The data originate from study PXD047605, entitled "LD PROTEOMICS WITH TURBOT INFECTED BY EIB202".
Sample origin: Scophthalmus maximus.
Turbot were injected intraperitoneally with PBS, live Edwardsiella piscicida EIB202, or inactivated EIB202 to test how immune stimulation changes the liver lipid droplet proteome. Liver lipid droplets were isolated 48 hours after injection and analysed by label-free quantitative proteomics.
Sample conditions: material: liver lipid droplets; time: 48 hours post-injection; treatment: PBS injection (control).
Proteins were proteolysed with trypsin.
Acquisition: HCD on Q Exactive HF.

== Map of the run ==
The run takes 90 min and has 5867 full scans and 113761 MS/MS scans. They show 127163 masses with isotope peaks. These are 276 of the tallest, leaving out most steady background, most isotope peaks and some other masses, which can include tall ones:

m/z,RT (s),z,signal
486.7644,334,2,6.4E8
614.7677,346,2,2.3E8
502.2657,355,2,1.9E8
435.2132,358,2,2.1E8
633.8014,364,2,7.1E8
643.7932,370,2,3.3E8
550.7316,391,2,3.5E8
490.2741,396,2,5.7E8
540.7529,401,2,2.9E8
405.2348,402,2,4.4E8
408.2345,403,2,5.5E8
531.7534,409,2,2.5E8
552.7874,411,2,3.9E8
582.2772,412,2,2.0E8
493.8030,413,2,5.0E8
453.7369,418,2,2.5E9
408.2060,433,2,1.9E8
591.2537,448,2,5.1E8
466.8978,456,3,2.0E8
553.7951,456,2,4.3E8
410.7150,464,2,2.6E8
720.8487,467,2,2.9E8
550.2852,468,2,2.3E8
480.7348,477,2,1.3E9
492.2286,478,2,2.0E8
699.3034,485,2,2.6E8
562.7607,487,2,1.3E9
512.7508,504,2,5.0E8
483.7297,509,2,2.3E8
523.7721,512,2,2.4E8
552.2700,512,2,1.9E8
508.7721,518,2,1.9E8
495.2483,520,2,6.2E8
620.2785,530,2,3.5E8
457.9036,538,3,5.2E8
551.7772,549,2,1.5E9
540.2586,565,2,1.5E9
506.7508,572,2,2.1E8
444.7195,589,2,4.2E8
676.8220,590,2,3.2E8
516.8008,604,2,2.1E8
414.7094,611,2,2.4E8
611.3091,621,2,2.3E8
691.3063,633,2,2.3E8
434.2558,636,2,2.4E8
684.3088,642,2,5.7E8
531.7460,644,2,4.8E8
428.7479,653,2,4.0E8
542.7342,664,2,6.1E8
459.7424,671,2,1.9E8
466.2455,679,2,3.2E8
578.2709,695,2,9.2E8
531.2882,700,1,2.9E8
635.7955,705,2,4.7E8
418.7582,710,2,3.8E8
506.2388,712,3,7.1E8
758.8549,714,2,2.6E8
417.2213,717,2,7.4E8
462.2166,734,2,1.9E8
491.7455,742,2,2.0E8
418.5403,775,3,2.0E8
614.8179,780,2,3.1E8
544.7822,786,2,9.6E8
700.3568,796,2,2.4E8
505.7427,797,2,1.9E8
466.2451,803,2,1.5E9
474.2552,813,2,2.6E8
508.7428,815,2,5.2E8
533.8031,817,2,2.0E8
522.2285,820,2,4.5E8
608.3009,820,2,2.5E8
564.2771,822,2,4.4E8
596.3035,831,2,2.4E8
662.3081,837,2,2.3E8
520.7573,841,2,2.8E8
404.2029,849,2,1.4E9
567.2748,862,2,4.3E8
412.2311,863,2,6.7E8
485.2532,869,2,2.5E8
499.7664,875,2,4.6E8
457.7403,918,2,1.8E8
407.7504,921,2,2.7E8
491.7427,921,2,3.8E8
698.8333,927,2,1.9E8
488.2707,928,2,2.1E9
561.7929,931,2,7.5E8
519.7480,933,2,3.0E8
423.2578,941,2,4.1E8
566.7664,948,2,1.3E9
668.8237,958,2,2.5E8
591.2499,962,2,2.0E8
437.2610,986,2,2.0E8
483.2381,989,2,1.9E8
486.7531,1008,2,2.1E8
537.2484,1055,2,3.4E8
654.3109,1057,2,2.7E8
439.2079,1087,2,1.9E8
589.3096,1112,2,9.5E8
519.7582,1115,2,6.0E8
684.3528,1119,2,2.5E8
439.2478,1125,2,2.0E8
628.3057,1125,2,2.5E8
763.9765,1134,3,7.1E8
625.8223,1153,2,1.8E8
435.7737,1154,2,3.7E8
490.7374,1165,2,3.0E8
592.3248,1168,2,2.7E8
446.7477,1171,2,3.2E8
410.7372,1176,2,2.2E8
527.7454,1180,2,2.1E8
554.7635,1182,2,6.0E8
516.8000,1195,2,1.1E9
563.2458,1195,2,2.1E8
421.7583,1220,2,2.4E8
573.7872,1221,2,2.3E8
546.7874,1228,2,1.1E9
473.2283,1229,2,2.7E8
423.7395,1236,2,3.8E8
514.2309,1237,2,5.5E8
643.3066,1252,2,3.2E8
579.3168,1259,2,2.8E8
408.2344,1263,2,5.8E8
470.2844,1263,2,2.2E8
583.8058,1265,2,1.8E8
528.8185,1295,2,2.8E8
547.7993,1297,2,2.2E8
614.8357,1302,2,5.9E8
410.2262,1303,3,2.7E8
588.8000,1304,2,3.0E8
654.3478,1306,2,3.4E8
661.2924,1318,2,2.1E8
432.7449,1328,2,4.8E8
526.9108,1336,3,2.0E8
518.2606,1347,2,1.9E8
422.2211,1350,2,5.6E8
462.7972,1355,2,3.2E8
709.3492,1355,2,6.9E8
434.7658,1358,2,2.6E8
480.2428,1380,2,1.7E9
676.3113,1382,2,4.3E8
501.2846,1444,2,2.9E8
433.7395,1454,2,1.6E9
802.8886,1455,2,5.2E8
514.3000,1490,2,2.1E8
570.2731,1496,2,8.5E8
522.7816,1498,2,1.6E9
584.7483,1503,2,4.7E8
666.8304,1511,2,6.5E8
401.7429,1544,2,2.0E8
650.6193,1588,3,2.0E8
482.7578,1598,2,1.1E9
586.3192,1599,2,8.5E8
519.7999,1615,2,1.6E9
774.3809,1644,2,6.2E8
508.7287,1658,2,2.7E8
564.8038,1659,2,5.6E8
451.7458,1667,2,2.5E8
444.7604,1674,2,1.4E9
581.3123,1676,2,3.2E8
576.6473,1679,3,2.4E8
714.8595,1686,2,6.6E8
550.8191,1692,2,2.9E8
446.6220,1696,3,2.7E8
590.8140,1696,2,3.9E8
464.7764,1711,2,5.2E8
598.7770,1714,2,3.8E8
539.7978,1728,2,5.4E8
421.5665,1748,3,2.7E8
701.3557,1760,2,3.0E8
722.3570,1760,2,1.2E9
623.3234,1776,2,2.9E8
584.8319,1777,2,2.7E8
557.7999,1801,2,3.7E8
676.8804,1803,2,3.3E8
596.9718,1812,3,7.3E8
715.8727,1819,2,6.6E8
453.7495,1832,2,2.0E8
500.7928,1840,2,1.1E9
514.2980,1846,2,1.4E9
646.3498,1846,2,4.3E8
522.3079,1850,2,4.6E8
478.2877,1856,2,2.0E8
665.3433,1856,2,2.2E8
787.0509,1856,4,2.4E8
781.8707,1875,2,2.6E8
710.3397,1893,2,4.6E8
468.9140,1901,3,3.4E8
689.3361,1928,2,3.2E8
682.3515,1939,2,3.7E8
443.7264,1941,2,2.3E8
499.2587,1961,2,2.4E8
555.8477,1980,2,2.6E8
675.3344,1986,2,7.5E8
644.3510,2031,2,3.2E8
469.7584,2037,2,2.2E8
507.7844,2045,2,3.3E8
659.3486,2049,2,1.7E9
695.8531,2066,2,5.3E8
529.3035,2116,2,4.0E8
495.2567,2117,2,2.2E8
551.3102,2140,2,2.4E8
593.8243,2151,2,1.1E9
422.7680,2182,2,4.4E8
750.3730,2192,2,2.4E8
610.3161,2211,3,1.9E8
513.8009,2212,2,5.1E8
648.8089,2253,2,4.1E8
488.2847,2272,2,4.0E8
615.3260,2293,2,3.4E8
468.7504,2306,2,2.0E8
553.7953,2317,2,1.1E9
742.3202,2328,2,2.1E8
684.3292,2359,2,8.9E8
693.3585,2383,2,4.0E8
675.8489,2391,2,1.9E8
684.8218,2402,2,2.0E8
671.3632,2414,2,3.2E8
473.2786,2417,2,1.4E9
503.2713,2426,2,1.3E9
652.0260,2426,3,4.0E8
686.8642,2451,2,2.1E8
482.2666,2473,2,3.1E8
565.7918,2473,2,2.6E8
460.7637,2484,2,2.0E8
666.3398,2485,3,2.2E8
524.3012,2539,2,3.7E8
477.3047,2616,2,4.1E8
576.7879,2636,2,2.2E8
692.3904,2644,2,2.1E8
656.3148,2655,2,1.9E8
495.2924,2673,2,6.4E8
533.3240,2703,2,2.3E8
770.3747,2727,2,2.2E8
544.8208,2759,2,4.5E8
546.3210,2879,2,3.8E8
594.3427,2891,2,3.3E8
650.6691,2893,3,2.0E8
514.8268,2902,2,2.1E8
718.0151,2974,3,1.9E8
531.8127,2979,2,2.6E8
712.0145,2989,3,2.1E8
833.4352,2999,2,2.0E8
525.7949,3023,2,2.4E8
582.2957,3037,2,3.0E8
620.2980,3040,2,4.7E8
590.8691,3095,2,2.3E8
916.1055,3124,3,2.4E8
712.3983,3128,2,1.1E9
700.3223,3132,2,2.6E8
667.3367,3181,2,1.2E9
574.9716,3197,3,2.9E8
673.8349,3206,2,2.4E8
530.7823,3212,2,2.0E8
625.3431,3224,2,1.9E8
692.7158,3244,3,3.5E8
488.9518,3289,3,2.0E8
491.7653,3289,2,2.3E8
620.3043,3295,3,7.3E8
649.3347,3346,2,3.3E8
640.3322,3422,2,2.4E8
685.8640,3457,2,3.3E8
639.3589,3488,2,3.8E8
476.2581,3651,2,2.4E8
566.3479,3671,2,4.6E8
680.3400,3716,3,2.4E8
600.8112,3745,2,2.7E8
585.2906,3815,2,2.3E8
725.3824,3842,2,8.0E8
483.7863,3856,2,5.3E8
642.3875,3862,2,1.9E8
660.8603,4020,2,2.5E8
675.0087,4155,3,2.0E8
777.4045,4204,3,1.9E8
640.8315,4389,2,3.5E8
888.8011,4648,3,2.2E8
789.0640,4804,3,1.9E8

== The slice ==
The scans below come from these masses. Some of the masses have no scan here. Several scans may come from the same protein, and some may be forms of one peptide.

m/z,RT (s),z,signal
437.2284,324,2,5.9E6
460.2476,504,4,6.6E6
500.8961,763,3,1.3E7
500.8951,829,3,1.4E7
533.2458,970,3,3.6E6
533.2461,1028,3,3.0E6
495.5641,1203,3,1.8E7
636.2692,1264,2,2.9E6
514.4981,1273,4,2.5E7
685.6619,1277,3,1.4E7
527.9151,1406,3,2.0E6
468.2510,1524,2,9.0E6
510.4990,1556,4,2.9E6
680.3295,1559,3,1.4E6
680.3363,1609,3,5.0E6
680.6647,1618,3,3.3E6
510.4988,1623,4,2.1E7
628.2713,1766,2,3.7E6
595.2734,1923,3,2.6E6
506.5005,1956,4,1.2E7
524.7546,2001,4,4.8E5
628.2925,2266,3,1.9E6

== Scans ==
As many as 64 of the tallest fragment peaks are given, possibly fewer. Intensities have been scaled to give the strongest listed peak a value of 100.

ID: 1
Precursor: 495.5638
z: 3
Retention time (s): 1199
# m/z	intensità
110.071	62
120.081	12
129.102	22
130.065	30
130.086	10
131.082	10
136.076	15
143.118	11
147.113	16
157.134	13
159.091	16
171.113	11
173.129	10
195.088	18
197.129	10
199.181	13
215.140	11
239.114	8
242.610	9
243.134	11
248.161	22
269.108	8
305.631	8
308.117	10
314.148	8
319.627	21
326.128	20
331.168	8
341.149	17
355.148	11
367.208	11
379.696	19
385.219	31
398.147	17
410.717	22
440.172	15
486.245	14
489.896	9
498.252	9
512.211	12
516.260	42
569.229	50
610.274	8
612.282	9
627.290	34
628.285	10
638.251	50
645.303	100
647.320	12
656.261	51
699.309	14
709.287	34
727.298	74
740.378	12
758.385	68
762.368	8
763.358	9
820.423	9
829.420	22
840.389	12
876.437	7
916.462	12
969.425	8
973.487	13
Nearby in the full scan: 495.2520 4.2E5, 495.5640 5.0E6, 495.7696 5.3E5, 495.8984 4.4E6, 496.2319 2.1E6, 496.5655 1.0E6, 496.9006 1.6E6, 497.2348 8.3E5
Matched peaks: 110.071 -> Imm-H, 129.102 -> y1-H2O+, 130.086 -> y1-NH3+, 147.113 -> y1+, 159.091 -> Imm-W, 195.088 -> b2+, 215.140 -> internal LE-CO, 239.114 -> internal HT, 243.134 -> internal LE, 248.161 -> y2+, 269.108 -> internal MH, 308.117 -> b3-H2O+, 314.148 -> y5-H2O++, 319.627 -> b6-H2O++, 326.128 -> b3+, 355.148 -> b7-H2O++, 367.208 -> y3-H2O+, 379.696 -> y6++, 385.219 -> y3+, 398.147 -> internal EMH, 498.252 -> y4-H2O+, 512.211 -> b4+, 516.260 -> y4+, 569.229 -> b5+, 627.290 -> y5-H2O+, 638.251 -> b6-H2O+, 645.303 -> y5+, 656.261 -> b6+, 709.287 -> b7-H2O+, 727.298 -> b7+, 740.378 -> y6-H2O+, 758.385 -> y6+, 829.420 -> y7+, 840.389 -> b8+, 916.462 -> y8+, 969.425 -> b9+
Plausible peptides:
  HGMWGSALEMHTK [secure, 99%]
Protein: Hcy-binding domain-containing protein (F2P81_014125, A0A6A4SN23)

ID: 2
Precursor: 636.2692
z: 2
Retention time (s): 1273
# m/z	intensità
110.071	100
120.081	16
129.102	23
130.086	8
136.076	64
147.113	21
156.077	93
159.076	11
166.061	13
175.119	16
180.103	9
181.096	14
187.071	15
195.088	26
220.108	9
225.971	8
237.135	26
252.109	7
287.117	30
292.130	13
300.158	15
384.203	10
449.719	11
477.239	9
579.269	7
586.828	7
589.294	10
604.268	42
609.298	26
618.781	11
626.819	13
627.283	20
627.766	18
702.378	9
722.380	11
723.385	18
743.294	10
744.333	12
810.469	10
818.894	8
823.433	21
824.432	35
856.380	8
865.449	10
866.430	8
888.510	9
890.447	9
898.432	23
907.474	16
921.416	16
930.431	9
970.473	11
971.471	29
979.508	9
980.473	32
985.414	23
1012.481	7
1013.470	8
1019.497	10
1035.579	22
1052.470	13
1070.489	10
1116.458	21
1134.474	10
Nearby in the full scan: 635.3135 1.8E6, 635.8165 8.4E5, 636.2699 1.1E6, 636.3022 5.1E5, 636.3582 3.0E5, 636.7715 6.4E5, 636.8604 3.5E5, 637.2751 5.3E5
Matched peaks: 110.071 -> Imm-H, 156.077 -> y1+, 195.088 -> b2+, 287.117 -> y2+, 604.268 -> precursor-CH4SO++, 627.766 -> precursor-NH3++, 743.294 -> b7+, 744.333 -> y7+, 856.380 -> b8+, 921.416 -> b9-CH4SO+, 985.414 -> b9+, 1052.470 -> b10-CH4SO+, 1116.458 -> b10+, 1134.474 -> y10+
Plausible peptides:
  HGM(+15.99)WGSALEMH [probable, 95%]
Protein: Hcy-binding domain-containing protein (F2P81_014125, A0A6A4SN23)

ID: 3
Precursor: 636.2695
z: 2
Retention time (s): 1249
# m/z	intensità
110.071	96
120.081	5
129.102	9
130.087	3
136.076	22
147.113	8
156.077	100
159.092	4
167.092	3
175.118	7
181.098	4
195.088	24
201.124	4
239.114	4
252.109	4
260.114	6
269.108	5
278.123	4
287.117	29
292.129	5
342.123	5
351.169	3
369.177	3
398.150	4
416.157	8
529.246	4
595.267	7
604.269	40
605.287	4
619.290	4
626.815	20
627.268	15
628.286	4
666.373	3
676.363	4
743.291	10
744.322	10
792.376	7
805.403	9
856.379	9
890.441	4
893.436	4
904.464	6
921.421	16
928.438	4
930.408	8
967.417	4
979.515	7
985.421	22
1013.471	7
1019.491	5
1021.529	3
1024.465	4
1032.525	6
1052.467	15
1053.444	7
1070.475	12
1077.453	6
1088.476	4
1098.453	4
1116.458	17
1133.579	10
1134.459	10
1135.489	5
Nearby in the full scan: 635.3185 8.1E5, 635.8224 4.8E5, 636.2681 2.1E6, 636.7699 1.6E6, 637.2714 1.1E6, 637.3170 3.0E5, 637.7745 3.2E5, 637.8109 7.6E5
The same precursor as scan 2 and at about the same time. Shared peaks include scan 2's b2+, b7+, b8+, b9+, b10+, y1+, y2+ and y10+.
Matched peaks: 110.071 -> Imm-H, 156.077 -> y1+, 159.092 -> Imm-W, 167.092 -> a2+, 195.088 -> b2+, 269.108 -> y2-H2O+, 278.123 -> b3-CH4SO+, 287.117 -> y2+, 342.123 -> b3+, 398.150 -> y3-H2O+, 416.157 -> y3+, 529.246 -> y4+, 604.269 -> precursor-CH4SO++, 627.268 -> precursor-H2O++, 743.291 -> b7+, 792.376 -> b8-CH4SO+, 856.379 -> b8+, 921.421 -> b9-CH4SO+, 930.408 -> y8+, 967.417 -> b9-H2O+, 985.421 -> b9+, 1052.467 -> b10-CH4SO+, 1070.475 -> y10-CH4SO+, 1077.453 -> y9+, 1098.453 -> b10-H2O+, 1116.458 -> b10+, 1134.459 -> y10+
Plausible peptides:
  HGM(+15.99)WGSALEMH [secure, 99%]
Protein: Hcy-binding domain-containing protein (F2P81_014125, A0A6A4SN23)

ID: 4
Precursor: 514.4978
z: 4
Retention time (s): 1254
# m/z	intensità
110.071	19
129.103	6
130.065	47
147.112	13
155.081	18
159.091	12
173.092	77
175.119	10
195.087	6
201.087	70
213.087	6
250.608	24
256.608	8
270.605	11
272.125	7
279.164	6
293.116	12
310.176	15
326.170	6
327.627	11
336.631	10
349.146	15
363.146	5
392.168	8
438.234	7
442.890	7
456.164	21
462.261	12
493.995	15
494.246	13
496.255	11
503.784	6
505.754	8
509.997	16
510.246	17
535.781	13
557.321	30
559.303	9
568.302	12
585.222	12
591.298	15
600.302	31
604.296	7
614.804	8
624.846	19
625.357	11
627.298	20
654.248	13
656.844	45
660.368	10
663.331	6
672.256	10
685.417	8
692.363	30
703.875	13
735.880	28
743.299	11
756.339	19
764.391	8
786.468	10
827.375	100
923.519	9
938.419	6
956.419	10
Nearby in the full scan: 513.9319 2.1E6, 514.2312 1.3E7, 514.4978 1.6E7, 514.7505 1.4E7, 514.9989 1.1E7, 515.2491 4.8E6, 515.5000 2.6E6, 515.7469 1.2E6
Matched peaks: 110.071 -> Imm-H, 159.091 -> Imm-W, 175.119 -> y1+, 195.087 -> b2+, 279.164 -> y4++, 293.116 -> b5++, 327.627 -> b6-H2O++, 336.631 -> b6++, 363.146 -> b7-H2O++, 438.234 -> y10+++, 462.261 -> y7++, 503.784 -> y8-CH4SO++, 509.997 -> precursor-H2O++++, 510.246 -> precursor-NH3++++, 535.781 -> y8++, 557.321 -> y4+, 568.302 -> y9-CH4SO++, 585.222 -> b5+, 591.298 -> y9-H2O++, 600.302 -> y9++, 624.846 -> y10-CH4SO++, 654.248 -> b6-H2O+, 656.844 -> y10++, 660.368 -> y11-CH4SO++, 672.256 -> b6+, 685.417 -> y5+, 692.363 -> y11++, 735.880 -> y12++, 743.299 -> b7+, 764.391 -> y13++, 786.468 -> y6+, 923.519 -> y7+
Plausible peptides:
  HGM(+15.99)WGSALEM(+15.99)HTKPWVR [secure, 99%]
Protein: Hcy-binding domain-containing protein (F2P81_014125, A0A6A4SN23)
Further peaks fit a co-eluting peptide: AEAEMWYK/2 at m/z 514.23, with 147.112 -> y1+, 201.087 -> b2+, 272.125 -> b3+, 310.176 -> y2+, 496.255 -> y3+, 627.298 -> y4+, 756.339 -> y5+, 827.375 -> y6+, 956.419 -> y7+

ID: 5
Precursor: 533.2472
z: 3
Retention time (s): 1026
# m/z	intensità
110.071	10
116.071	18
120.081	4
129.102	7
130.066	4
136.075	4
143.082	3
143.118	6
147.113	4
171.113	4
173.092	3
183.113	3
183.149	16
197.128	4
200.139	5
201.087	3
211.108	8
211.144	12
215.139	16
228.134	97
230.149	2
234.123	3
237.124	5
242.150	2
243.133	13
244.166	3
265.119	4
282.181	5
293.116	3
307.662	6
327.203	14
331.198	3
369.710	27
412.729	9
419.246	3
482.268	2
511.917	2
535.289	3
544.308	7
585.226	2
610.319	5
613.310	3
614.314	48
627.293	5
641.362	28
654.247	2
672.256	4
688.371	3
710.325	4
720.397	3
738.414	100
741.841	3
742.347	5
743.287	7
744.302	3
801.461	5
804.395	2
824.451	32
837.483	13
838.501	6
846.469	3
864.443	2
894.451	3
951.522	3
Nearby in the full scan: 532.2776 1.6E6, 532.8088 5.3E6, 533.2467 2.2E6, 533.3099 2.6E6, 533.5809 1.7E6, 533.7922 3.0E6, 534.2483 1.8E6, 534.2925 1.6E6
Against scan 3, the neutral mass is about 326.20 Da heavier. Recurring here: scan 3's b7+. Shifted by that mass: scan 3's y1+ to 482.268 (y4+ here), y2+ to 613.310 (y5+ here), y3+ to 742.347 (y6+ here).
Matched peaks: 110.071 -> Imm-H, 116.071 -> y1+, 244.166 -> y2+, 293.116 -> b5++, 327.203 -> y3-H2O+, 482.268 -> y4+, 511.917 -> precursor-CH4SO+++, 585.226 -> b5+, 613.310 -> y5+, 654.247 -> b6-H2O+, 672.256 -> b6+, 741.841 -> b13++, 742.347 -> y6+, 743.287 -> b7+
Plausible peptides:
  HGM(+15.99)WGSALEMHTKP [probable, 85%]
Protein: Hcy-binding domain-containing protein (F2P81_014125, A0A6A4SN23)

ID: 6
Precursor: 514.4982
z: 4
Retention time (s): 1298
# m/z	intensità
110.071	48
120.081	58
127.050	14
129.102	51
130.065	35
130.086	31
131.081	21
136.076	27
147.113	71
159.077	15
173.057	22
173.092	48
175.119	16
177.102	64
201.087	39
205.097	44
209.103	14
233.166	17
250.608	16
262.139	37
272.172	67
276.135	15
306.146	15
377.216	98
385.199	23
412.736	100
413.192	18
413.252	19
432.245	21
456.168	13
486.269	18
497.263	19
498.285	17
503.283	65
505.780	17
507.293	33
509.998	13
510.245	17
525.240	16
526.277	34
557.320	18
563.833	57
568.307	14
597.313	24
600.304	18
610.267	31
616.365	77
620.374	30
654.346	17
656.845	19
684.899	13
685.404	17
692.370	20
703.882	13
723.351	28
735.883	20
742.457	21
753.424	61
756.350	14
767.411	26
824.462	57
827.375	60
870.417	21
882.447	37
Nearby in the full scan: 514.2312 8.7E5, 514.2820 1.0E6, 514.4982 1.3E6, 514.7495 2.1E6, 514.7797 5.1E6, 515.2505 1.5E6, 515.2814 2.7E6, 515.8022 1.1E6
Same precursor as scan 4. The peaks in common include that scan's y1+, y4+, y9++, y10++, y11++ and y12++.
Matched peaks: 110.071 -> Imm-H, 175.119 -> y1+, 509.998 -> precursor-H2O++++, 510.245 -> precursor-NH3++++, 557.320 -> y4+, 568.307 -> y9-CH4SO++, 600.304 -> y9++, 656.845 -> y10++, 692.370 -> y11++, 703.882 -> y12-CH4SO++, 735.883 -> y12++
Plausible peptides:
  HGM(+15.99)WGSALEM(+15.99)HTKPWVR [probable, 90%]
Protein: Hcy-binding domain-containing protein (F2P81_014125, A0A6A4SN23)

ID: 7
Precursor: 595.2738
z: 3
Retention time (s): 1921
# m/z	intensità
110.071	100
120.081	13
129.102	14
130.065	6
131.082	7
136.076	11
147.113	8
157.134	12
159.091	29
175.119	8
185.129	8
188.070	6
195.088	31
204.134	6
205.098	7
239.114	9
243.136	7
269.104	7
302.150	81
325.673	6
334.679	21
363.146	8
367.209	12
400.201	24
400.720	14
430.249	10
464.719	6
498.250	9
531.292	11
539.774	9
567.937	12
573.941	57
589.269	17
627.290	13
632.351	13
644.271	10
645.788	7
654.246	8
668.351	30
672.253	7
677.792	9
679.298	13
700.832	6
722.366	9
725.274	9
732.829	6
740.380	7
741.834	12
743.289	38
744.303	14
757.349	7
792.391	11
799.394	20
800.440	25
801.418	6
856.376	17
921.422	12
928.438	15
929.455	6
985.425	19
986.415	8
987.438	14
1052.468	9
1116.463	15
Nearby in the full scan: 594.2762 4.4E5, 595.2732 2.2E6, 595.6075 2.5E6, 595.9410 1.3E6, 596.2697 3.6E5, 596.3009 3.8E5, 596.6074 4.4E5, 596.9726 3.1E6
Relative to scan 5, this peptide measures about 186.08 Da heavier. Shared peaks include that scan's b6+, b7+ and b13++. Moved by the same mass: that scan's y1+ to 302.150 (y2+ here), y2+ to 430.249 (y3+ here), y4+ to 668.351 (y5+ here), y5+ to 799.394 (y6+ here), y6+ to 928.438 (y7+ here).
Matched peaks: 110.071 -> Imm-H, 157.134 -> internal AL-CO, 159.091 -> Imm-W, 185.129 -> internal AL, 195.088 -> b2+, 205.098 -> y1+, 239.114 -> internal HT, 243.136 -> internal LE, 302.150 -> y2+, 325.673 -> y5-H2O++, 334.679 -> y5++, 363.146 -> b7-H2O++, 367.209 -> internal HTK, 400.201 -> y6++, 430.249 -> y3+, 464.719 -> y7++, 498.250 -> internal MHTK, 531.292 -> y4+, 573.941 -> precursor-CH4SO+++, 589.269 -> precursor-H2O+++, 654.246 -> b6-H2O+, 668.351 -> y5+, 672.253 -> b6+, 677.792 -> b12++, 679.298 -> b7-CH4SO+, 725.274 -> b7-H2O+, 732.829 -> b13-H2O++, 741.834 -> b13++, 743.289 -> b7+, 799.394 -> y6+, 856.376 -> b8+, 921.422 -> b9-CH4SO+, 928.438 -> y7+, 985.425 -> b9+, 1052.468 -> b10-CH4SO+, 1116.463 -> b10+
Plausible peptides:
  HGM(+15.99)WGSALEMHTKPW [probable, 95%]
  HGMW(+15.99)GSALEMHTKPW [outside chance, 5%]
Localization is not certain.
Protein: Hcy-binding domain-containing protein (F2P81_014125, A0A6A4SN23)

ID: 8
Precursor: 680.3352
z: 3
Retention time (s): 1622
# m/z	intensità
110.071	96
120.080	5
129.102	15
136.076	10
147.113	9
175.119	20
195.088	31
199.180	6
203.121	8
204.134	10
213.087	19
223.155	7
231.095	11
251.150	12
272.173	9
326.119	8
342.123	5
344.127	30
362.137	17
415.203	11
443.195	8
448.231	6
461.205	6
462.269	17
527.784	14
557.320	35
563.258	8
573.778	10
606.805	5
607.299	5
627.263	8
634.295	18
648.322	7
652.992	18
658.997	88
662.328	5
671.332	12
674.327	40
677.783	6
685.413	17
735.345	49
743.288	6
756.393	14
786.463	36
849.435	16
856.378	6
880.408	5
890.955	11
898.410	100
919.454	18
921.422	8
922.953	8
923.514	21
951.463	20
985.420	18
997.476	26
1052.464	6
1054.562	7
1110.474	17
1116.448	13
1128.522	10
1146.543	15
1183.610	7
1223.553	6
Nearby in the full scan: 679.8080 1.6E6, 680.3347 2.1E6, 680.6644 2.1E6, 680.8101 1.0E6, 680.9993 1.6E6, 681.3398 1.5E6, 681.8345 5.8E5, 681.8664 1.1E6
Against scan 4, this peptide measures about 15.98 Da lighter. Recurring here: that scan's b2+, b7+, y1+, y4+, y5+, y6+, y7+ and y7++. Moved by the same mass, divided by the ion's charge: that scan's y8++ to 527.784, y13++ to 756.393.
Matched peaks: 110.071 -> Imm-H, 175.119 -> y1+, 195.088 -> b2+, 342.123 -> b3+, 462.269 -> y7++, 527.784 -> y8++, 557.320 -> y4+, 627.263 -> b11++, 658.997 -> precursor-CH4SO+++, 674.327 -> precursor-H2O+++, 677.783 -> b12++, 685.413 -> y5+, 743.288 -> b7+, 756.393 -> y13++, 786.463 -> y6+, 849.435 -> y14++, 856.378 -> b8+, 890.955 -> y15-CH4SO++, 921.422 -> b9-CH4SO+, 922.953 -> y15++, 923.514 -> y7+, 951.463 -> y16++, 985.420 -> b9+, 1052.464 -> b10-CH4SO+, 1054.562 -> y8+, 1116.448 -> b10+, 1183.610 -> y9+
Plausible peptides:
  HGM(+15.99)WGSALEMHTKPWVR [probable, 90%]
Protein: Hcy-binding domain-containing protein (F2P81_014125, A0A6A4SN23)

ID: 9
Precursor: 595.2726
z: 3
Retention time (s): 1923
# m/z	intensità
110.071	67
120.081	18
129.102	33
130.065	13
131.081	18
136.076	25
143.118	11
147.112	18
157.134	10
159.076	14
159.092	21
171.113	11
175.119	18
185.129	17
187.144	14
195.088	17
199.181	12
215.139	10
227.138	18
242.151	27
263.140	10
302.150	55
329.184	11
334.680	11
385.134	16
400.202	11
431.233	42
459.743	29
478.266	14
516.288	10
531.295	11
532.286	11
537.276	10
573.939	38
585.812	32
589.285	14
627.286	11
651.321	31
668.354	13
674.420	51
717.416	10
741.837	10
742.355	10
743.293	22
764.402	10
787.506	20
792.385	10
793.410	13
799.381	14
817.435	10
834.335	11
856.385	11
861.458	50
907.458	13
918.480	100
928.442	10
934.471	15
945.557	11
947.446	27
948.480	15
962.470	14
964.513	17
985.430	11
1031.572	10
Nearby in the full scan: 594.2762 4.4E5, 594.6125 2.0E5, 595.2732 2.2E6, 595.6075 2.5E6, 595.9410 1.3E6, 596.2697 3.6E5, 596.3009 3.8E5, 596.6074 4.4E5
Same precursor as scan 7 and at about the same time. Shared peaks include that scan's b13++, y2+, y4+, y5+, y5++, y6+, y6++ and y7+.
Matched peaks: 110.071 -> Imm-H, 159.092 -> Imm-W, 195.088 -> b2+, 302.150 -> y2+, 329.184 -> internal GSAL, 334.680 -> y5++, 400.202 -> y6++, 531.295 -> y4+, 573.939 -> precursor-CH4SO+++, 651.321 -> y5-NH3+, 668.354 -> y5+, 741.837 -> b13++, 743.293 -> b7+, 792.385 -> b8-CH4SO+, 799.381 -> y6+, 856.385 -> b8+, 928.442 -> y7+, 985.430 -> b9+
Plausible peptides:
  HGM(+15.99)WGSALEMHTKPW [probable, 95%]
Protein: Hcy-binding domain-containing protein (F2P81_014125, A0A6A4SN23)

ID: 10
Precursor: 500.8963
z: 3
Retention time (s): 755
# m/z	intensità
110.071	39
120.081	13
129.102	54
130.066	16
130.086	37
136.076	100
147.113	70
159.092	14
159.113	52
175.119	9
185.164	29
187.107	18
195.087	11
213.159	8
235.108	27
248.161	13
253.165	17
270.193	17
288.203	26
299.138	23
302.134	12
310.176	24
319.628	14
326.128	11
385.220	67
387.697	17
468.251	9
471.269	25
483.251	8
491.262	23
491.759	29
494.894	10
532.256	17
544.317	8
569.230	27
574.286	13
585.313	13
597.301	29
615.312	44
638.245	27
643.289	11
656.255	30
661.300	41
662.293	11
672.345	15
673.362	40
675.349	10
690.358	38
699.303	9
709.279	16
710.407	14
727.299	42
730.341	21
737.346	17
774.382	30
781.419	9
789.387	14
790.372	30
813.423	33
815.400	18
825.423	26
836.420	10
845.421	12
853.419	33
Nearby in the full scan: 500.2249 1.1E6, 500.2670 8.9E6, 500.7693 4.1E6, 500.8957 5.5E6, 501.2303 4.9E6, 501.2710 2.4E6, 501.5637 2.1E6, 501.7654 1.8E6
Against scan 1, this peptide measures about 16.00 Da heavier. Recurring here: that scan's b2+, b3+, b5+, b6+, b7+, y1+, y2+ and y3+. Moved by the same mass, divided by the ion's charge: that scan's y4+ to 532.256, y5+ to 661.300, y6+ to 774.382, y6++ to 387.697, y7+ to 845.421.
Matched peaks: 110.071 -> Imm-H, 129.102 -> y1-H2O+, 130.086 -> y1-NH3+, 147.113 -> y1+, 159.092 -> Imm-W, 195.087 -> b2+, 248.161 -> y2+, 319.628 -> b6-H2O++, 326.128 -> b3+, 385.220 -> y3+, 387.697 -> y6++, 494.894 -> precursor-H2O+++, 532.256 -> y4+, 569.230 -> b5+, 597.301 -> y5-CH4SO+, 638.245 -> b6-H2O+, 643.289 -> y5-H2O+, 656.255 -> b6+, 661.300 -> y5+, 699.303 -> a7+, 727.299 -> b7+, 774.382 -> y6+, 781.419 -> y7-CH4SO+, 845.421 -> y7+
Plausible peptides:
  HGMWGSALEM(+15.99)HTK [secure, 99%]
Protein: Hcy-binding domain-containing protein (F2P81_014125, A0A6A4SN23)

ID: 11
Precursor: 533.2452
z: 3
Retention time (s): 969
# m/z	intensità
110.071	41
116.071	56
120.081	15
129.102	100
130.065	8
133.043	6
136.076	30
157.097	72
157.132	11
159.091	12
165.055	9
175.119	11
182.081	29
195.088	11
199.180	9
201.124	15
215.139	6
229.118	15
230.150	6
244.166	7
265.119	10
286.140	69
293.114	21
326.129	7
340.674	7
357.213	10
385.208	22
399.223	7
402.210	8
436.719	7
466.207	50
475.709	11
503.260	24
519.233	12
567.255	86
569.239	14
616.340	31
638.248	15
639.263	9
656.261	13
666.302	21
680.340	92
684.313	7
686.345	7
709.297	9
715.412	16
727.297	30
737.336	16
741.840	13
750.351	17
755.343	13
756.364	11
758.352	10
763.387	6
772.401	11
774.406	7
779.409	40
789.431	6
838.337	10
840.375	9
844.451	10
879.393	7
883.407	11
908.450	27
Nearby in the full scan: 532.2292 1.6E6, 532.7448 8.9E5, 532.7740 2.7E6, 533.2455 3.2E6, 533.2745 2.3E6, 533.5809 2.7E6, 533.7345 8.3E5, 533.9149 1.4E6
The same precursor as scan 5. A modification may sit on another residue here, which would move the fragments between the two sites. Recurring here: scan 5's b13++, y1+ and y2+.
Matched peaks: 110.071 -> Imm-H, 116.071 -> y1+, 159.091 -> Imm-W, 195.088 -> b2+, 244.166 -> y2+, 326.129 -> b3+, 638.248 -> b6-H2O+, 656.261 -> b6+, 727.297 -> b7+, 741.840 -> b13++, 758.352 -> y6+, 840.375 -> b8+
Plausible peptides:
  HGMWGSALEM(+15.99)HTKP [secure, 99%]
Protein: Hcy-binding domain-containing protein (F2P81_014125, A0A6A4SN23)

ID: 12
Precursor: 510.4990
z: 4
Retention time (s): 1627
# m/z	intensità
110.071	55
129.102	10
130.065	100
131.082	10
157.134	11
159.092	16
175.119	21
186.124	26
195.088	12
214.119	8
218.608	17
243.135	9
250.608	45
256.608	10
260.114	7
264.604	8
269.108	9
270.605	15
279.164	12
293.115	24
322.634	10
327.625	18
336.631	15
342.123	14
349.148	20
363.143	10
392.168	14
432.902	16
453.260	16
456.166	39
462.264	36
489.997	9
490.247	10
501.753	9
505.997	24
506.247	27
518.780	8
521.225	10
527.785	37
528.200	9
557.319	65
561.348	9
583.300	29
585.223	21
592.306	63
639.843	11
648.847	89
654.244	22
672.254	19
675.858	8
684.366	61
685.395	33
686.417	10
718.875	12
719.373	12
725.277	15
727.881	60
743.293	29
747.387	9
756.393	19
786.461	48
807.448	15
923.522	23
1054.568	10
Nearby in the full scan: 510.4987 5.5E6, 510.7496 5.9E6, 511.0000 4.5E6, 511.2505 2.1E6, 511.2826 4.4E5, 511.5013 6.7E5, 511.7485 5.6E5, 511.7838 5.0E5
The same neutral mass as scan 8, in a different charge state and at about the same time. Shared peaks include scan 8's y1+, y4+, y6+, y7+, y7++, y8+, y8++ and y13++.
Matched peaks: 110.071 -> Imm-H, 159.092 -> Imm-W, 175.119 -> y1+, 195.088 -> b2+, 243.135 -> internal LE, 264.604 -> b4++, 269.108 -> internal MH, 279.164 -> y4++, 293.115 -> b5++, 327.625 -> b6-H2O++, 336.631 -> b6++, 342.123 -> b3+, 363.143 -> b7-H2O++, 432.902 -> y10+++, 453.260 -> y7-H2O++, 462.264 -> y7++, 505.997 -> precursor-H2O++++, 506.247 -> precursor-NH3++++, 518.780 -> y8-H2O++, 521.225 -> b5-CH4SO+, 527.785 -> y8++, 528.200 -> b4+, 557.319 -> y4+, 583.300 -> y9-H2O++, 585.223 -> b5+, 592.306 -> y9++, 639.843 -> y10-H2O++, 648.847 -> y10++, 654.244 -> b6-H2O+, 672.254 -> b6+, 675.858 -> y11-NH3++, 684.366 -> y11++, 718.875 -> y12-H2O++, 719.373 -> y12-NH3++, 725.277 -> b7-H2O+, 727.881 -> y12++, 743.293 -> b7+, 747.387 -> y13-H2O++, 756.393 -> y13++, 786.461 -> y6+, 923.522 -> y7+, 1054.568 -> y8+
Plausible peptides:
  HGM(+15.99)WGSALEMHTKPWVR [secure, 99%]
Protein: Hcy-binding domain-containing protein (F2P81_014125, A0A6A4SN23)

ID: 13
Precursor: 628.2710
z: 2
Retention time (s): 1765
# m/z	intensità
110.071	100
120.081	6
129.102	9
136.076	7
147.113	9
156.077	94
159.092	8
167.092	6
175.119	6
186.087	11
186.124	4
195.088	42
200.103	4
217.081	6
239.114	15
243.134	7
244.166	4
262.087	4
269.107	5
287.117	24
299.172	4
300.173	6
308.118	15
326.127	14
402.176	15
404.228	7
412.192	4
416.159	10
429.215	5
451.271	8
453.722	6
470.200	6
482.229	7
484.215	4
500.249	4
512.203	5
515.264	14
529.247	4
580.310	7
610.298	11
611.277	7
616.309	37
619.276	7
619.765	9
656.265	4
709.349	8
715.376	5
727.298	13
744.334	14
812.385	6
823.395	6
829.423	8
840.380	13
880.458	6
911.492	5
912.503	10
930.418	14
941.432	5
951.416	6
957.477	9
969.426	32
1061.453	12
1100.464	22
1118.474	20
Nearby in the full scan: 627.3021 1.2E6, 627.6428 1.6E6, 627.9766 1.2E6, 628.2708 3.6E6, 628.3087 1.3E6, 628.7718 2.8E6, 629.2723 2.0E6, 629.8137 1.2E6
Relative to scan 2, this peptide measures about 16.00 Da lighter. The peaks in common include that scan's b2+, y1+, y2+ and y7+. Moved by the same mass: scan 2's b7+ to 727.298, b8+ to 840.380, b9+ to 969.426, b10+ to 1100.464, y10+ to 1118.474.
Matched peaks: 110.071 -> Imm-H, 156.077 -> y1+, 159.092 -> Imm-W, 167.092 -> a2+, 195.088 -> b2+, 243.134 -> internal LE, 269.107 -> y2-H2O+, 287.117 -> y2+, 308.118 -> b3-H2O+, 326.127 -> b3+, 402.176 -> internal WGSA, 416.159 -> y3+, 484.215 -> a4+, 512.203 -> b4+, 529.247 -> y4+, 656.265 -> b6+, 727.298 -> b7+, 744.334 -> y7+, 812.385 -> a8+, 840.380 -> b8+, 930.418 -> y8+, 941.432 -> a9+, 951.416 -> b9-H2O+, 969.426 -> b9+, 1061.453 -> y9+, 1100.464 -> b10+, 1118.474 -> y10+
Plausible peptides:
  HGMWGSALEMH [secure, 99%]
Protein: Hcy-binding domain-containing protein (F2P81_014125, A0A6A4SN23)

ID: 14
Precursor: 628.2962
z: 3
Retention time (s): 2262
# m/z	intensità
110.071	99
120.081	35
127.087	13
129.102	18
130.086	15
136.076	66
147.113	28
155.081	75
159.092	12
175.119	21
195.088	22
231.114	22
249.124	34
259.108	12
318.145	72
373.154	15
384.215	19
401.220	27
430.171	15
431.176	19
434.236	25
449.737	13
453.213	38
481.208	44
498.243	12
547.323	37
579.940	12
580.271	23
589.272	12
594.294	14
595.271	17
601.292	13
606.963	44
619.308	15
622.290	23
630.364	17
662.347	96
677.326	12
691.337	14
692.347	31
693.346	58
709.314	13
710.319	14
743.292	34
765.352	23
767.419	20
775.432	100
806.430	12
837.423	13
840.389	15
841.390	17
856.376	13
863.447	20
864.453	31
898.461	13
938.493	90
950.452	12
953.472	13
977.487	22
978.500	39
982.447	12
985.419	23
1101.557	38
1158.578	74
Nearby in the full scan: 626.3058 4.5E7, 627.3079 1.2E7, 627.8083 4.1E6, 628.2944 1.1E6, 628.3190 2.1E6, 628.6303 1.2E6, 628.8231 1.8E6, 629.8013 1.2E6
Compared with scan 7, the neutral mass is about 99.07 Da heavier. Recurring here: scan 7's b2+, b7+, b8+ and b9+. Moved by the same mass, divided by the ion's charge: scan 7's y2+ to 401.220 (y3+ here), y4+ to 630.364 (y5+ here), y5+ to 767.419 (y6+ here), y5++ to 384.215 (y6++ here), y6+ to 898.461 (y7+ here).
Matched peaks: 110.071 -> Imm-H, 159.092 -> Imm-W, 195.088 -> b2+, 384.215 -> y6++, 401.220 -> y3+, 449.737 -> y7++, 606.963 -> precursor-CH4SO+++, 622.290 -> precursor-H2O+++, 630.364 -> y5+, 743.292 -> b7+, 767.419 -> y6+, 856.376 -> b8+, 898.461 -> y7+, 985.419 -> b9+
Plausible peptides:
  HGM(+15.99)WGSALEMHTKPWV [probable, 85%]
Protein: Hcy-binding domain-containing protein (F2P81_014125, A0A6A4SN23)

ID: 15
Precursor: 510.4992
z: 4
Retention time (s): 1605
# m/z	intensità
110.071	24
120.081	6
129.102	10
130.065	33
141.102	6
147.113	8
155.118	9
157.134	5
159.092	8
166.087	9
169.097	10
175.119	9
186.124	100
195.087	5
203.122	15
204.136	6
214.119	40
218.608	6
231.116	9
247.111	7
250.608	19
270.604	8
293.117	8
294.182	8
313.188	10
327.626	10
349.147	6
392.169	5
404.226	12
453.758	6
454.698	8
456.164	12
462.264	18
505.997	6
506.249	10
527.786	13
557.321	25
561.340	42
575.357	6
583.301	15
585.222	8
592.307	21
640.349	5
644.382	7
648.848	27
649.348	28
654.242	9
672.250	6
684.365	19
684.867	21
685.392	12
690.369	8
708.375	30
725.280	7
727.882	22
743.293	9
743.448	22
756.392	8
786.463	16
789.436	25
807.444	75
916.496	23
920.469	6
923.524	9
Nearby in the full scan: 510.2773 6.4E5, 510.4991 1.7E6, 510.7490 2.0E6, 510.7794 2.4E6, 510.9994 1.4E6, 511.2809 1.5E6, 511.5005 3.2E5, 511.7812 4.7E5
The same precursor as scan 12 and at about the same time. The peaks in common include that scan's y7+, y7++, y8++, y9++, y10++, y11++, y12++ and y13++.
Matched peaks: 110.071 -> Imm-H, 159.092 -> Imm-W, 175.119 -> y1+, 195.087 -> b2+, 293.117 -> b5++, 327.626 -> b6-H2O++, 462.264 -> y7++, 505.997 -> precursor-H2O++++, 506.249 -> precursor-H2O++++ isotope, 527.786 -> y8++, 557.321 -> y4+, 583.301 -> y9-H2O++, 585.222 -> b5+, 592.307 -> y9++, 648.848 -> y10++, 649.348 -> y10++ isotope, 654.242 -> b6-H2O+, 672.250 -> b6+, 684.365 -> y11++, 684.867 -> y11++ isotope, 725.280 -> b7-H2O+, 727.882 -> y12++, 743.293 -> b7+, 756.392 -> y13++, 786.463 -> y6+, 923.524 -> y7+
Plausible peptides:
  HGM(+15.99)WGSALEMHTKPWVR [secure, 99%]
Protein: Hcy-binding domain-containing protein (F2P81_014125, A0A6A4SN23)
Further peaks fit a co-eluting peptide: NVVM(+15.99)PAVFK/2 at m/z 510.78, with 147.113 -> y1+, 214.119 -> b2+, 294.182 -> y2+, 313.188 -> b3+, 561.340 -> y5+, 708.375 -> y6+, 807.444 -> y7+

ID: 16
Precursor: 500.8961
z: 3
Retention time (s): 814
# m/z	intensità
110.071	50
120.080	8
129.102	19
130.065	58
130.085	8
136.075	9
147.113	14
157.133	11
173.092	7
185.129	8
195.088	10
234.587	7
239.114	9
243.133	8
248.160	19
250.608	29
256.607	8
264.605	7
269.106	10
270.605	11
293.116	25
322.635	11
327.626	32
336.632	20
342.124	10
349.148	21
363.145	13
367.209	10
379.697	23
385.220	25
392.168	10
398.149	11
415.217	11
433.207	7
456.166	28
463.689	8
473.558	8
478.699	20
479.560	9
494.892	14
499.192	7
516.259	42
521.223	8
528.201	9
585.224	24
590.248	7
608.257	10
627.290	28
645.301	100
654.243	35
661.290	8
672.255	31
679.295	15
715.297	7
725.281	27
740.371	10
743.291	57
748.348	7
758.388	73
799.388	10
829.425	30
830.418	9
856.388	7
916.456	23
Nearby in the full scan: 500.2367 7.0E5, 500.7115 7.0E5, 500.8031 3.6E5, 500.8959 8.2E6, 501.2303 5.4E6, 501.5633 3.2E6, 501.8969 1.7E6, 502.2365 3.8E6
Same precursor as scan 10. A modification may sit on another residue here, which would move the fragments between the two sites. Recurring here: that scan's b2+, y1+, y2+ and y3+.
Matched peaks: 110.071 -> Imm-H, 129.102 -> y1-H2O+, 130.085 -> y1-NH3+, 147.113 -> y1+, 157.133 -> internal AL-CO, 185.129 -> internal AL, 195.088 -> b2+, 239.114 -> internal HT, 243.133 -> internal LE, 248.160 -> y2+, 264.605 -> b4++, 269.106 -> internal MH, 293.116 -> b5++, 327.626 -> b6-H2O++, 336.632 -> b6++, 342.124 -> b3+, 363.145 -> b7-H2O++, 367.209 -> y3-H2O+, 379.697 -> y6++, 385.220 -> y3+, 398.149 -> internal EMH, 415.217 -> y7++, 479.560 -> precursor-CH4SO+++, 494.892 -> precursor-H2O+++, 516.259 -> y4+, 521.223 -> b5-CH4SO+, 528.201 -> b4+, 585.224 -> b5+, 608.257 -> b6-CH4SO+, 627.290 -> y5-H2O+, 645.301 -> y5+, 654.243 -> b6-H2O+, 672.255 -> b6+, 679.295 -> b7-CH4SO+, 715.297 -> a7+, 725.281 -> b7-H2O+, 740.371 -> y6-H2O+, 743.291 -> b7+, 758.388 -> y6+, 829.425 -> y7+, 856.388 -> b8+, 916.456 -> y8+
Plausible peptides:
  HGM(+15.99)WGSALEMHTK [secure, 99%]
Protein: Hcy-binding domain-containing protein (F2P81_014125, A0A6A4SN23)

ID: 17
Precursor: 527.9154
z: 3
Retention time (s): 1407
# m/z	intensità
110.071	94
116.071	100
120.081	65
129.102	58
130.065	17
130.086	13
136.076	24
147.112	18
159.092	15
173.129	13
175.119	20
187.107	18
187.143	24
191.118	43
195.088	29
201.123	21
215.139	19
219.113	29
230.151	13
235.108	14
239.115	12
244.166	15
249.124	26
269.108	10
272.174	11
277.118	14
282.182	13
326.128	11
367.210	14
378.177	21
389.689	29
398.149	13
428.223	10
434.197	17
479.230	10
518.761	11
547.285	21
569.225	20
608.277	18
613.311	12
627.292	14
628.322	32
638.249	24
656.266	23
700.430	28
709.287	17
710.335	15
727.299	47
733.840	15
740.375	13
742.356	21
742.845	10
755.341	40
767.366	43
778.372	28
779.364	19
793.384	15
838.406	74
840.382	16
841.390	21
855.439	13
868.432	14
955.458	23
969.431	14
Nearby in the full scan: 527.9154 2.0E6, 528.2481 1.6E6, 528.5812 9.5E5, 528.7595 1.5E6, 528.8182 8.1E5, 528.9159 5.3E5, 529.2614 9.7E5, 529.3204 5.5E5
Against scan 11, the neutral mass is about 15.99 Da lighter. Recurring here: that scan's b2+, b3+, b6+, b7+, b8+, y1+ and y2+. Moved by the same mass, divided by the ion's charge: scan 11's b13++ to 733.840, y6+ to 742.356.
Matched peaks: 110.071 -> Imm-H, 116.071 -> y1+, 159.092 -> Imm-W, 195.088 -> b2+, 244.166 -> y2+, 326.128 -> b3+, 367.210 -> internal HTK, 398.149 -> internal EMH, 428.223 -> y7++, 569.225 -> b5+, 613.311 -> y5+, 638.249 -> b6-H2O+, 656.266 -> b6+, 709.287 -> b7-H2O+, 727.299 -> b7+, 733.840 -> b13++, 742.356 -> y6+, 838.406 -> y7-NH3+, 840.382 -> b8+, 855.439 -> y7+, 969.431 -> b9+
Plausible peptides:
  HGMWGSALEMHTKP [secure, 99%]
Protein: Hcy-binding domain-containing protein (F2P81_014125, A0A6A4SN23)

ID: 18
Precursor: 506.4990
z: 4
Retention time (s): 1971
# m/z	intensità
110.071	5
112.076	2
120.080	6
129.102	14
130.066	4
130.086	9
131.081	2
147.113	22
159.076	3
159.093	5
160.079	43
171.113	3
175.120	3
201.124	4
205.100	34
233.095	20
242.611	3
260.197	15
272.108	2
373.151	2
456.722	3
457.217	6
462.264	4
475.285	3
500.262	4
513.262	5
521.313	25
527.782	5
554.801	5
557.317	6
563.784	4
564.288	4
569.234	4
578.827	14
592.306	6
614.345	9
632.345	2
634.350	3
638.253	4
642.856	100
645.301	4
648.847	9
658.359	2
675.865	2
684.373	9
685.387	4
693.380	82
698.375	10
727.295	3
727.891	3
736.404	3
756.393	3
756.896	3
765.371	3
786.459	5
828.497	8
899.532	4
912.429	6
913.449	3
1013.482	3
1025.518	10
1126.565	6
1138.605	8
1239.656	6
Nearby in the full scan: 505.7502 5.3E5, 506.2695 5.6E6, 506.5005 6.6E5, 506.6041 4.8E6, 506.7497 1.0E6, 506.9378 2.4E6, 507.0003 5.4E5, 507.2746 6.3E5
Relative to scan 12, the neutral mass is about 16.00 Da lighter. Shared peaks include that scan's y6+, y7++, y8++, y9++, y10++, y11++, y12++ and y13++. Shifted by that mass: that scan's b5+ to 569.234, b7+ to 727.295.
Matched peaks: 110.071 -> Imm-H, 159.093 -> Imm-W, 175.120 -> y1+, 462.264 -> y7++, 527.782 -> y8++, 557.317 -> y4+, 569.234 -> b5+, 592.306 -> y9++, 638.253 -> b6-H2O+, 648.847 -> y10++, 675.865 -> y11-NH3++, 684.373 -> y11++, 727.295 -> b7+, 727.891 -> y12++, 756.393 -> y13++, 756.896 -> y13++ isotope, 786.459 -> y6+
Plausible peptides:
  HGMWGSALEMHTKPWVR [probable, 90%]
Protein: Hcy-binding domain-containing protein (F2P81_014125, A0A6A4SN23)

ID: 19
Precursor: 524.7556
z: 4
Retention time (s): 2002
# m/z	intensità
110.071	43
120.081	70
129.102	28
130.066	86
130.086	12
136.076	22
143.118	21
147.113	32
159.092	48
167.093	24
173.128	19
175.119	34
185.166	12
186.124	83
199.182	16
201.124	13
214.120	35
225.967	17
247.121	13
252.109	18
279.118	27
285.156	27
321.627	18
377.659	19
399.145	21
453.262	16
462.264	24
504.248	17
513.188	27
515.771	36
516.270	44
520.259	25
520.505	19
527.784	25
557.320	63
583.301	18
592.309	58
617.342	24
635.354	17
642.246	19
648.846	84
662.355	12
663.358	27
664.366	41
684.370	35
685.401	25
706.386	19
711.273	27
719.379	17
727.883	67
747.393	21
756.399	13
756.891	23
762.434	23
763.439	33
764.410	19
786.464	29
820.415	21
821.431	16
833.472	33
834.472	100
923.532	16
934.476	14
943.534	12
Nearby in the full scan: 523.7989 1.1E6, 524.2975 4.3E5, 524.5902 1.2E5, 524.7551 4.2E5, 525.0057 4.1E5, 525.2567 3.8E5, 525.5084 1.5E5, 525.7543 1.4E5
Matched peaks: 110.071 -> Imm-H, 159.092 -> Imm-W, 167.093 -> a1+, 175.119 -> y1+, 252.109 -> b2+, 321.627 -> b5++, 399.145 -> b3+, 453.262 -> y7-H2O++, 462.264 -> y7++, 520.259 -> precursor-H2O++++, 520.505 -> precursor-NH3++++, 527.784 -> y8++, 557.320 -> y4+, 583.301 -> y9-H2O++, 592.309 -> y9++, 642.246 -> b5+, 648.846 -> y10++, 684.370 -> y11++, 711.273 -> b6-H2O+, 719.379 -> y12-NH3++, 727.883 -> y12++, 747.393 -> y13-H2O++, 756.399 -> y13++, 786.464 -> y6+, 923.532 -> y7+
Plausible peptides:
  H(+57.02)GM(+15.99)WGSALEMHTKPWVR [uncertain, 45%]
  (+57.02)-HGM(+15.99)WGSALEMHTKPWVR [outside chance, 25%]
Localization is not certain.
Protein: Hcy-binding domain-containing protein (F2P81_014125, A0A6A4SN23), if the peptide is right

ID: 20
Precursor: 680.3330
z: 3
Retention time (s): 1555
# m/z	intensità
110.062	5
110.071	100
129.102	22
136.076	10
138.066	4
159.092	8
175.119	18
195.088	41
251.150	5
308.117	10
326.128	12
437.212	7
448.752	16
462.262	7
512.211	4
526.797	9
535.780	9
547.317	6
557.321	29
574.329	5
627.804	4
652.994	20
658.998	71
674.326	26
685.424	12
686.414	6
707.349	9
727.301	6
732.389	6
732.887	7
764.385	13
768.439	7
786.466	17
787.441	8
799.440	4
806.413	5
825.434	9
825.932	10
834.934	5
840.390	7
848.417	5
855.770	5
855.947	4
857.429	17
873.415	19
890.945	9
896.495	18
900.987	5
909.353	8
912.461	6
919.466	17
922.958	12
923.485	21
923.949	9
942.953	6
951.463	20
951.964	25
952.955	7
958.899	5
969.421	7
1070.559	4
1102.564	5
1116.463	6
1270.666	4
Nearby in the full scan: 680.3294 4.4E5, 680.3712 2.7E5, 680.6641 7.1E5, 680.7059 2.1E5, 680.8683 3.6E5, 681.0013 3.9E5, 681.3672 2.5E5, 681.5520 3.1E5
The same precursor as scan 8. A modification may sit on another residue here, which would move the fragments between the two sites. Recurring here: scan 8's b10+, y1+, y4+, y5+, y6+, y7++, y15++ and y16++.
Matched peaks: 110.071 -> Imm-H, 159.092 -> Imm-W, 175.119 -> y1+, 195.088 -> b2+, 308.117 -> b3-H2O+, 326.128 -> b3+, 462.262 -> y7++, 512.211 -> b4+, 535.780 -> y8++, 557.321 -> y4+, 658.998 -> precursor-CH4SO+++, 674.326 -> precursor-H2O+++, 685.424 -> y5+, 727.301 -> b7+, 732.389 -> y13-CH4SO++, 732.887 -> y13-CH4SO++ isotope, 764.385 -> y13++, 768.439 -> y6-H2O+, 786.466 -> y6+, 825.434 -> y14-CH4SO++, 825.932 -> y14-CH4SO++ isotope, 840.390 -> b8+, 848.417 -> y14-H2O++, 857.429 -> y14++, 919.466 -> y16-CH4SO++, 922.958 -> y15++, 942.953 -> y16-NH3++, 951.463 -> y16++, 951.964 -> y16++ isotope, 969.421 -> b9+, 1070.559 -> y8+, 1116.463 -> b10+
Plausible peptides:
  HGMWGSALEM(+15.99)HTKPWVR [secure, 99%]
Protein: Hcy-binding domain-containing protein (F2P81_014125, A0A6A4SN23)

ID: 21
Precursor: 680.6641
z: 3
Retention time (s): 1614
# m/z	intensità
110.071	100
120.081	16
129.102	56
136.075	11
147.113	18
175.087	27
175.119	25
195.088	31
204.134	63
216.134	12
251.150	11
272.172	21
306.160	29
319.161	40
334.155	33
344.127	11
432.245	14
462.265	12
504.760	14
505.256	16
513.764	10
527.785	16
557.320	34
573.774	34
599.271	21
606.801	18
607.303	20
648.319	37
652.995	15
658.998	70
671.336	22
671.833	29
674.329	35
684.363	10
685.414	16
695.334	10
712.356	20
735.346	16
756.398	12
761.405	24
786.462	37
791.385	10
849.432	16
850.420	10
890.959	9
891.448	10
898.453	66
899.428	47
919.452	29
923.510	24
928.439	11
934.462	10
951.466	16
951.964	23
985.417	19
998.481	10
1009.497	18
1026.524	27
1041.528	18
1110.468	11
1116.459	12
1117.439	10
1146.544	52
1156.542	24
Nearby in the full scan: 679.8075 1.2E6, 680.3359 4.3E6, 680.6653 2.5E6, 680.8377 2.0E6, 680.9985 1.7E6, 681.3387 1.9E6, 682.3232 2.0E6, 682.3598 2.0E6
Matched peaks: 110.071 -> Imm-H, 175.119 -> y1+, 195.088 -> b2+, 462.265 -> y7++, 527.785 -> y8++, 557.320 -> y4+, 658.998 -> precursor-CH4SO+++, 674.329 -> precursor-H2O+++, 684.363 -> y11++, 685.414 -> y5+, 756.398 -> y13++, 786.462 -> y6+, 849.432 -> y14++, 923.510 -> y7+, 951.466 -> y16++, 951.964 -> y16++ isotope, 985.417 -> b9+, 1116.459 -> b10+
Plausible peptides:
  HGM(+15.99)WGSALEMHTKPWVR selected as M+1 [secure, 99%]
Protein: Hcy-binding domain-containing protein (F2P81_014125, A0A6A4SN23)

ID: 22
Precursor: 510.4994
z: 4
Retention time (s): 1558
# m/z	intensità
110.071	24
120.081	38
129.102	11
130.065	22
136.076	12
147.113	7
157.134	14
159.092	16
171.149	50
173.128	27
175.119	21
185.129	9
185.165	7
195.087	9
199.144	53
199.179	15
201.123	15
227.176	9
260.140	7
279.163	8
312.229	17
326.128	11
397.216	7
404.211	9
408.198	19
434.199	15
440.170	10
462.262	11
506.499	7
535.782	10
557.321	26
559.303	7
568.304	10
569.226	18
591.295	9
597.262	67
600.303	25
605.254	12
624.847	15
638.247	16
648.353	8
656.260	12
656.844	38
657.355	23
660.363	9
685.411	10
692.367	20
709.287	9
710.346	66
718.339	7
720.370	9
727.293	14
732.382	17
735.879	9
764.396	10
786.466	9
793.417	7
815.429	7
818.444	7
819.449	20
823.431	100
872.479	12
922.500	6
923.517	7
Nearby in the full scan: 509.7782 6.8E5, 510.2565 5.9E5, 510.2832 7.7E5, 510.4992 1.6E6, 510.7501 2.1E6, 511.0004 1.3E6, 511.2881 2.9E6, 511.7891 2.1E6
The same precursor as scan 15. A modification may sit on another residue here, which would move the fragments between the two sites. Shared peaks include that scan's b2+, y1+, y4+, y6+, y7+ and y7++.
Matched peaks: 110.071 -> Imm-H, 159.092 -> Imm-W, 175.119 -> y1+, 195.087 -> b2+, 279.163 -> y4++, 326.128 -> b3+, 462.262 -> y7++, 535.782 -> y8++, 557.321 -> y4+, 568.304 -> y9-CH4SO++, 569.226 -> b5+, 591.295 -> y9-H2O++, 600.303 -> y9++, 624.847 -> y10-CH4SO++, 638.247 -> b6-H2O+, 656.260 -> b6+, 656.844 -> y10++, 660.363 -> y11-CH4SO++, 685.411 -> y5+, 692.367 -> y11++, 709.287 -> b7-H2O+, 727.293 -> b7+, 735.879 -> y12++, 764.396 -> y13++, 786.466 -> y6+, 923.517 -> y7+
Plausible peptides:
  HGMWGSALEM(+15.99)HTKPWVR [secure, 99%]
Protein: Hcy-binding domain-containing protein (F2P81_014125, A0A6A4SN23)
Further peaks fit a co-eluting peptide: VVILYSGDR/2 at m/z 511.29, with 199.144 -> b2+, 312.229 -> b3+, 434.199 -> y4+, 597.262 -> y5+, 710.346 -> y6+, 823.431 -> y7+, 922.500 -> y8+

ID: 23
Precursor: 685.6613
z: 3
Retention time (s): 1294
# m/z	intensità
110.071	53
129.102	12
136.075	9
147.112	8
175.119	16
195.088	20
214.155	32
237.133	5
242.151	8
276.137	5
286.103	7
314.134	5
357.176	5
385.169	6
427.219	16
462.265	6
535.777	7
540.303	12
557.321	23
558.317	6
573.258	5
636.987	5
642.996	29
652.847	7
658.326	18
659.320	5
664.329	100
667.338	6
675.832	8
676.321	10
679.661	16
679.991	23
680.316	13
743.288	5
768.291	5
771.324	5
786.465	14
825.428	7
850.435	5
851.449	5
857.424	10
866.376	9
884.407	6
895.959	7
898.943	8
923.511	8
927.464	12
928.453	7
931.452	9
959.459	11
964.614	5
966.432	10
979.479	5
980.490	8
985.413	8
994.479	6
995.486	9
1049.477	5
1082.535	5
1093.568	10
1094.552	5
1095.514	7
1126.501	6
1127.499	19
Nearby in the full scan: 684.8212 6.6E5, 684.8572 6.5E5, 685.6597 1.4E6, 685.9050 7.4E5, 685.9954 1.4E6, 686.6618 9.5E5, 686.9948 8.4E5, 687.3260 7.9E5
Same neutral mass as scan 4, in a different charge state. Shared peaks include scan 4's b2+, b7+, y1+, y4+, y6+, y7+, y7++ and y8++.
Matched peaks: 110.071 -> Imm-H, 175.119 -> y1+, 195.088 -> b2+, 314.134 -> a3+, 462.265 -> y7++, 535.777 -> y8++, 540.303 -> y4-NH3+, 557.321 -> y4+, 664.329 -> precursor-CH4SO+++, 679.661 -> precursor-H2O+++, 679.991 -> precursor-NH3+++, 743.288 -> b7+, 786.465 -> y6+, 825.428 -> y14-CH4SO++, 857.424 -> y14++, 923.511 -> y7+, 927.464 -> y16-CH4SO++, 959.459 -> y16++, 985.413 -> b9+
Plausible peptides:
  HGM(+15.99)WGSALEM(+15.99)HTKPWVR [secure, 99%]
Protein: Hcy-binding domain-containing protein (F2P81_014125, A0A6A4SN23)

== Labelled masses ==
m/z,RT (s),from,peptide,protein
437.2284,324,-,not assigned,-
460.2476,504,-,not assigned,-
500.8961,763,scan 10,HGMWGSALEM(+15.99)HTK,Hcy-binding domain-containing protein (A0A6A4SN23)
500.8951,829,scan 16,HGM(+15.99)WGSALEMHTK,Hcy-binding domain-containing protein (A0A6A4SN23)
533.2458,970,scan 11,HGMWGSALEM(+15.99)HTKP,Hcy-binding domain-containing protein (A0A6A4SN23)
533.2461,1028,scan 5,HGM(+15.99)WGSALEMHTKP,Hcy-binding domain-containing protein (A0A6A4SN23)
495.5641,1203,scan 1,HGMWGSALEMHTK,Hcy-binding domain-containing protein (A0A6A4SN23)
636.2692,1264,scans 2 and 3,HGM(+15.99)WGSALEMH,Hcy-binding domain-containing protein (A0A6A4SN23)
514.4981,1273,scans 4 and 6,HGM(+15.99)WGSALEM(+15.99)HTKPWVR,Hcy-binding domain-containing protein (A0A6A4SN23)
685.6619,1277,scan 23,HGM(+15.99)WGSALEM(+15.99)HTKPWVR,Hcy-binding domain-containing protein (A0A6A4SN23)
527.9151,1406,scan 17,HGMWGSALEMHTKP,Hcy-binding domain-containing protein (A0A6A4SN23)
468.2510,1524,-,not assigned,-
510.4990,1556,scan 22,HGMWGSALEM(+15.99)HTKPWVR,Hcy-binding domain-containing protein (A0A6A4SN23)
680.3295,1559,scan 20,HGMWGSALEM(+15.99)HTKPWVR,Hcy-binding domain-containing protein (A0A6A4SN23)
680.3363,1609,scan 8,HGM(+15.99)WGSALEMHTKPWVR,Hcy-binding domain-containing protein (A0A6A4SN23)
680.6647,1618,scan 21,HGM(+15.99)WGSALEMHTKPWVR selected as M+1,Hcy-binding domain-containing protein (A0A6A4SN23)
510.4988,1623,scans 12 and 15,HGM(+15.99)WGSALEMHTKPWVR,Hcy-binding domain-containing protein (A0A6A4SN23)
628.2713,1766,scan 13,HGMWGSALEMH,Hcy-binding domain-containing protein (A0A6A4SN23)
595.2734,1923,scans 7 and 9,HGM(+15.99)WGSALEMHTKPW,Hcy-binding domain-containing protein (A0A6A4SN23)
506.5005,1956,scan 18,HGMWGSALEMHTKPWVR,Hcy-binding domain-containing protein (A0A6A4SN23)
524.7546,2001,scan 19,H(+57.02)GM(+15.99)WGSALEMHTKPWVR (only a guess),"Hcy-binding domain-containing protein (A0A6A4SN23), if the peptide is right"
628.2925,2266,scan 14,HGM(+15.99)WGSALEMHTKPWV,Hcy-binding domain-containing protein (A0A6A4SN23)

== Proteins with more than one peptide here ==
- Scans 1, 2, 3, 4, 5, 6, 7, 8, 9, 10, 11, 12, 13, 14, 15, 16, 17, 18, 20, 21, 22 and 23: 6 peptides of Hcy-binding domain-containing protein (F2P81_014125, A0A6A4SN23). These scans cover residues 362-378 of its 442 residues. Scan 19 may belong here too.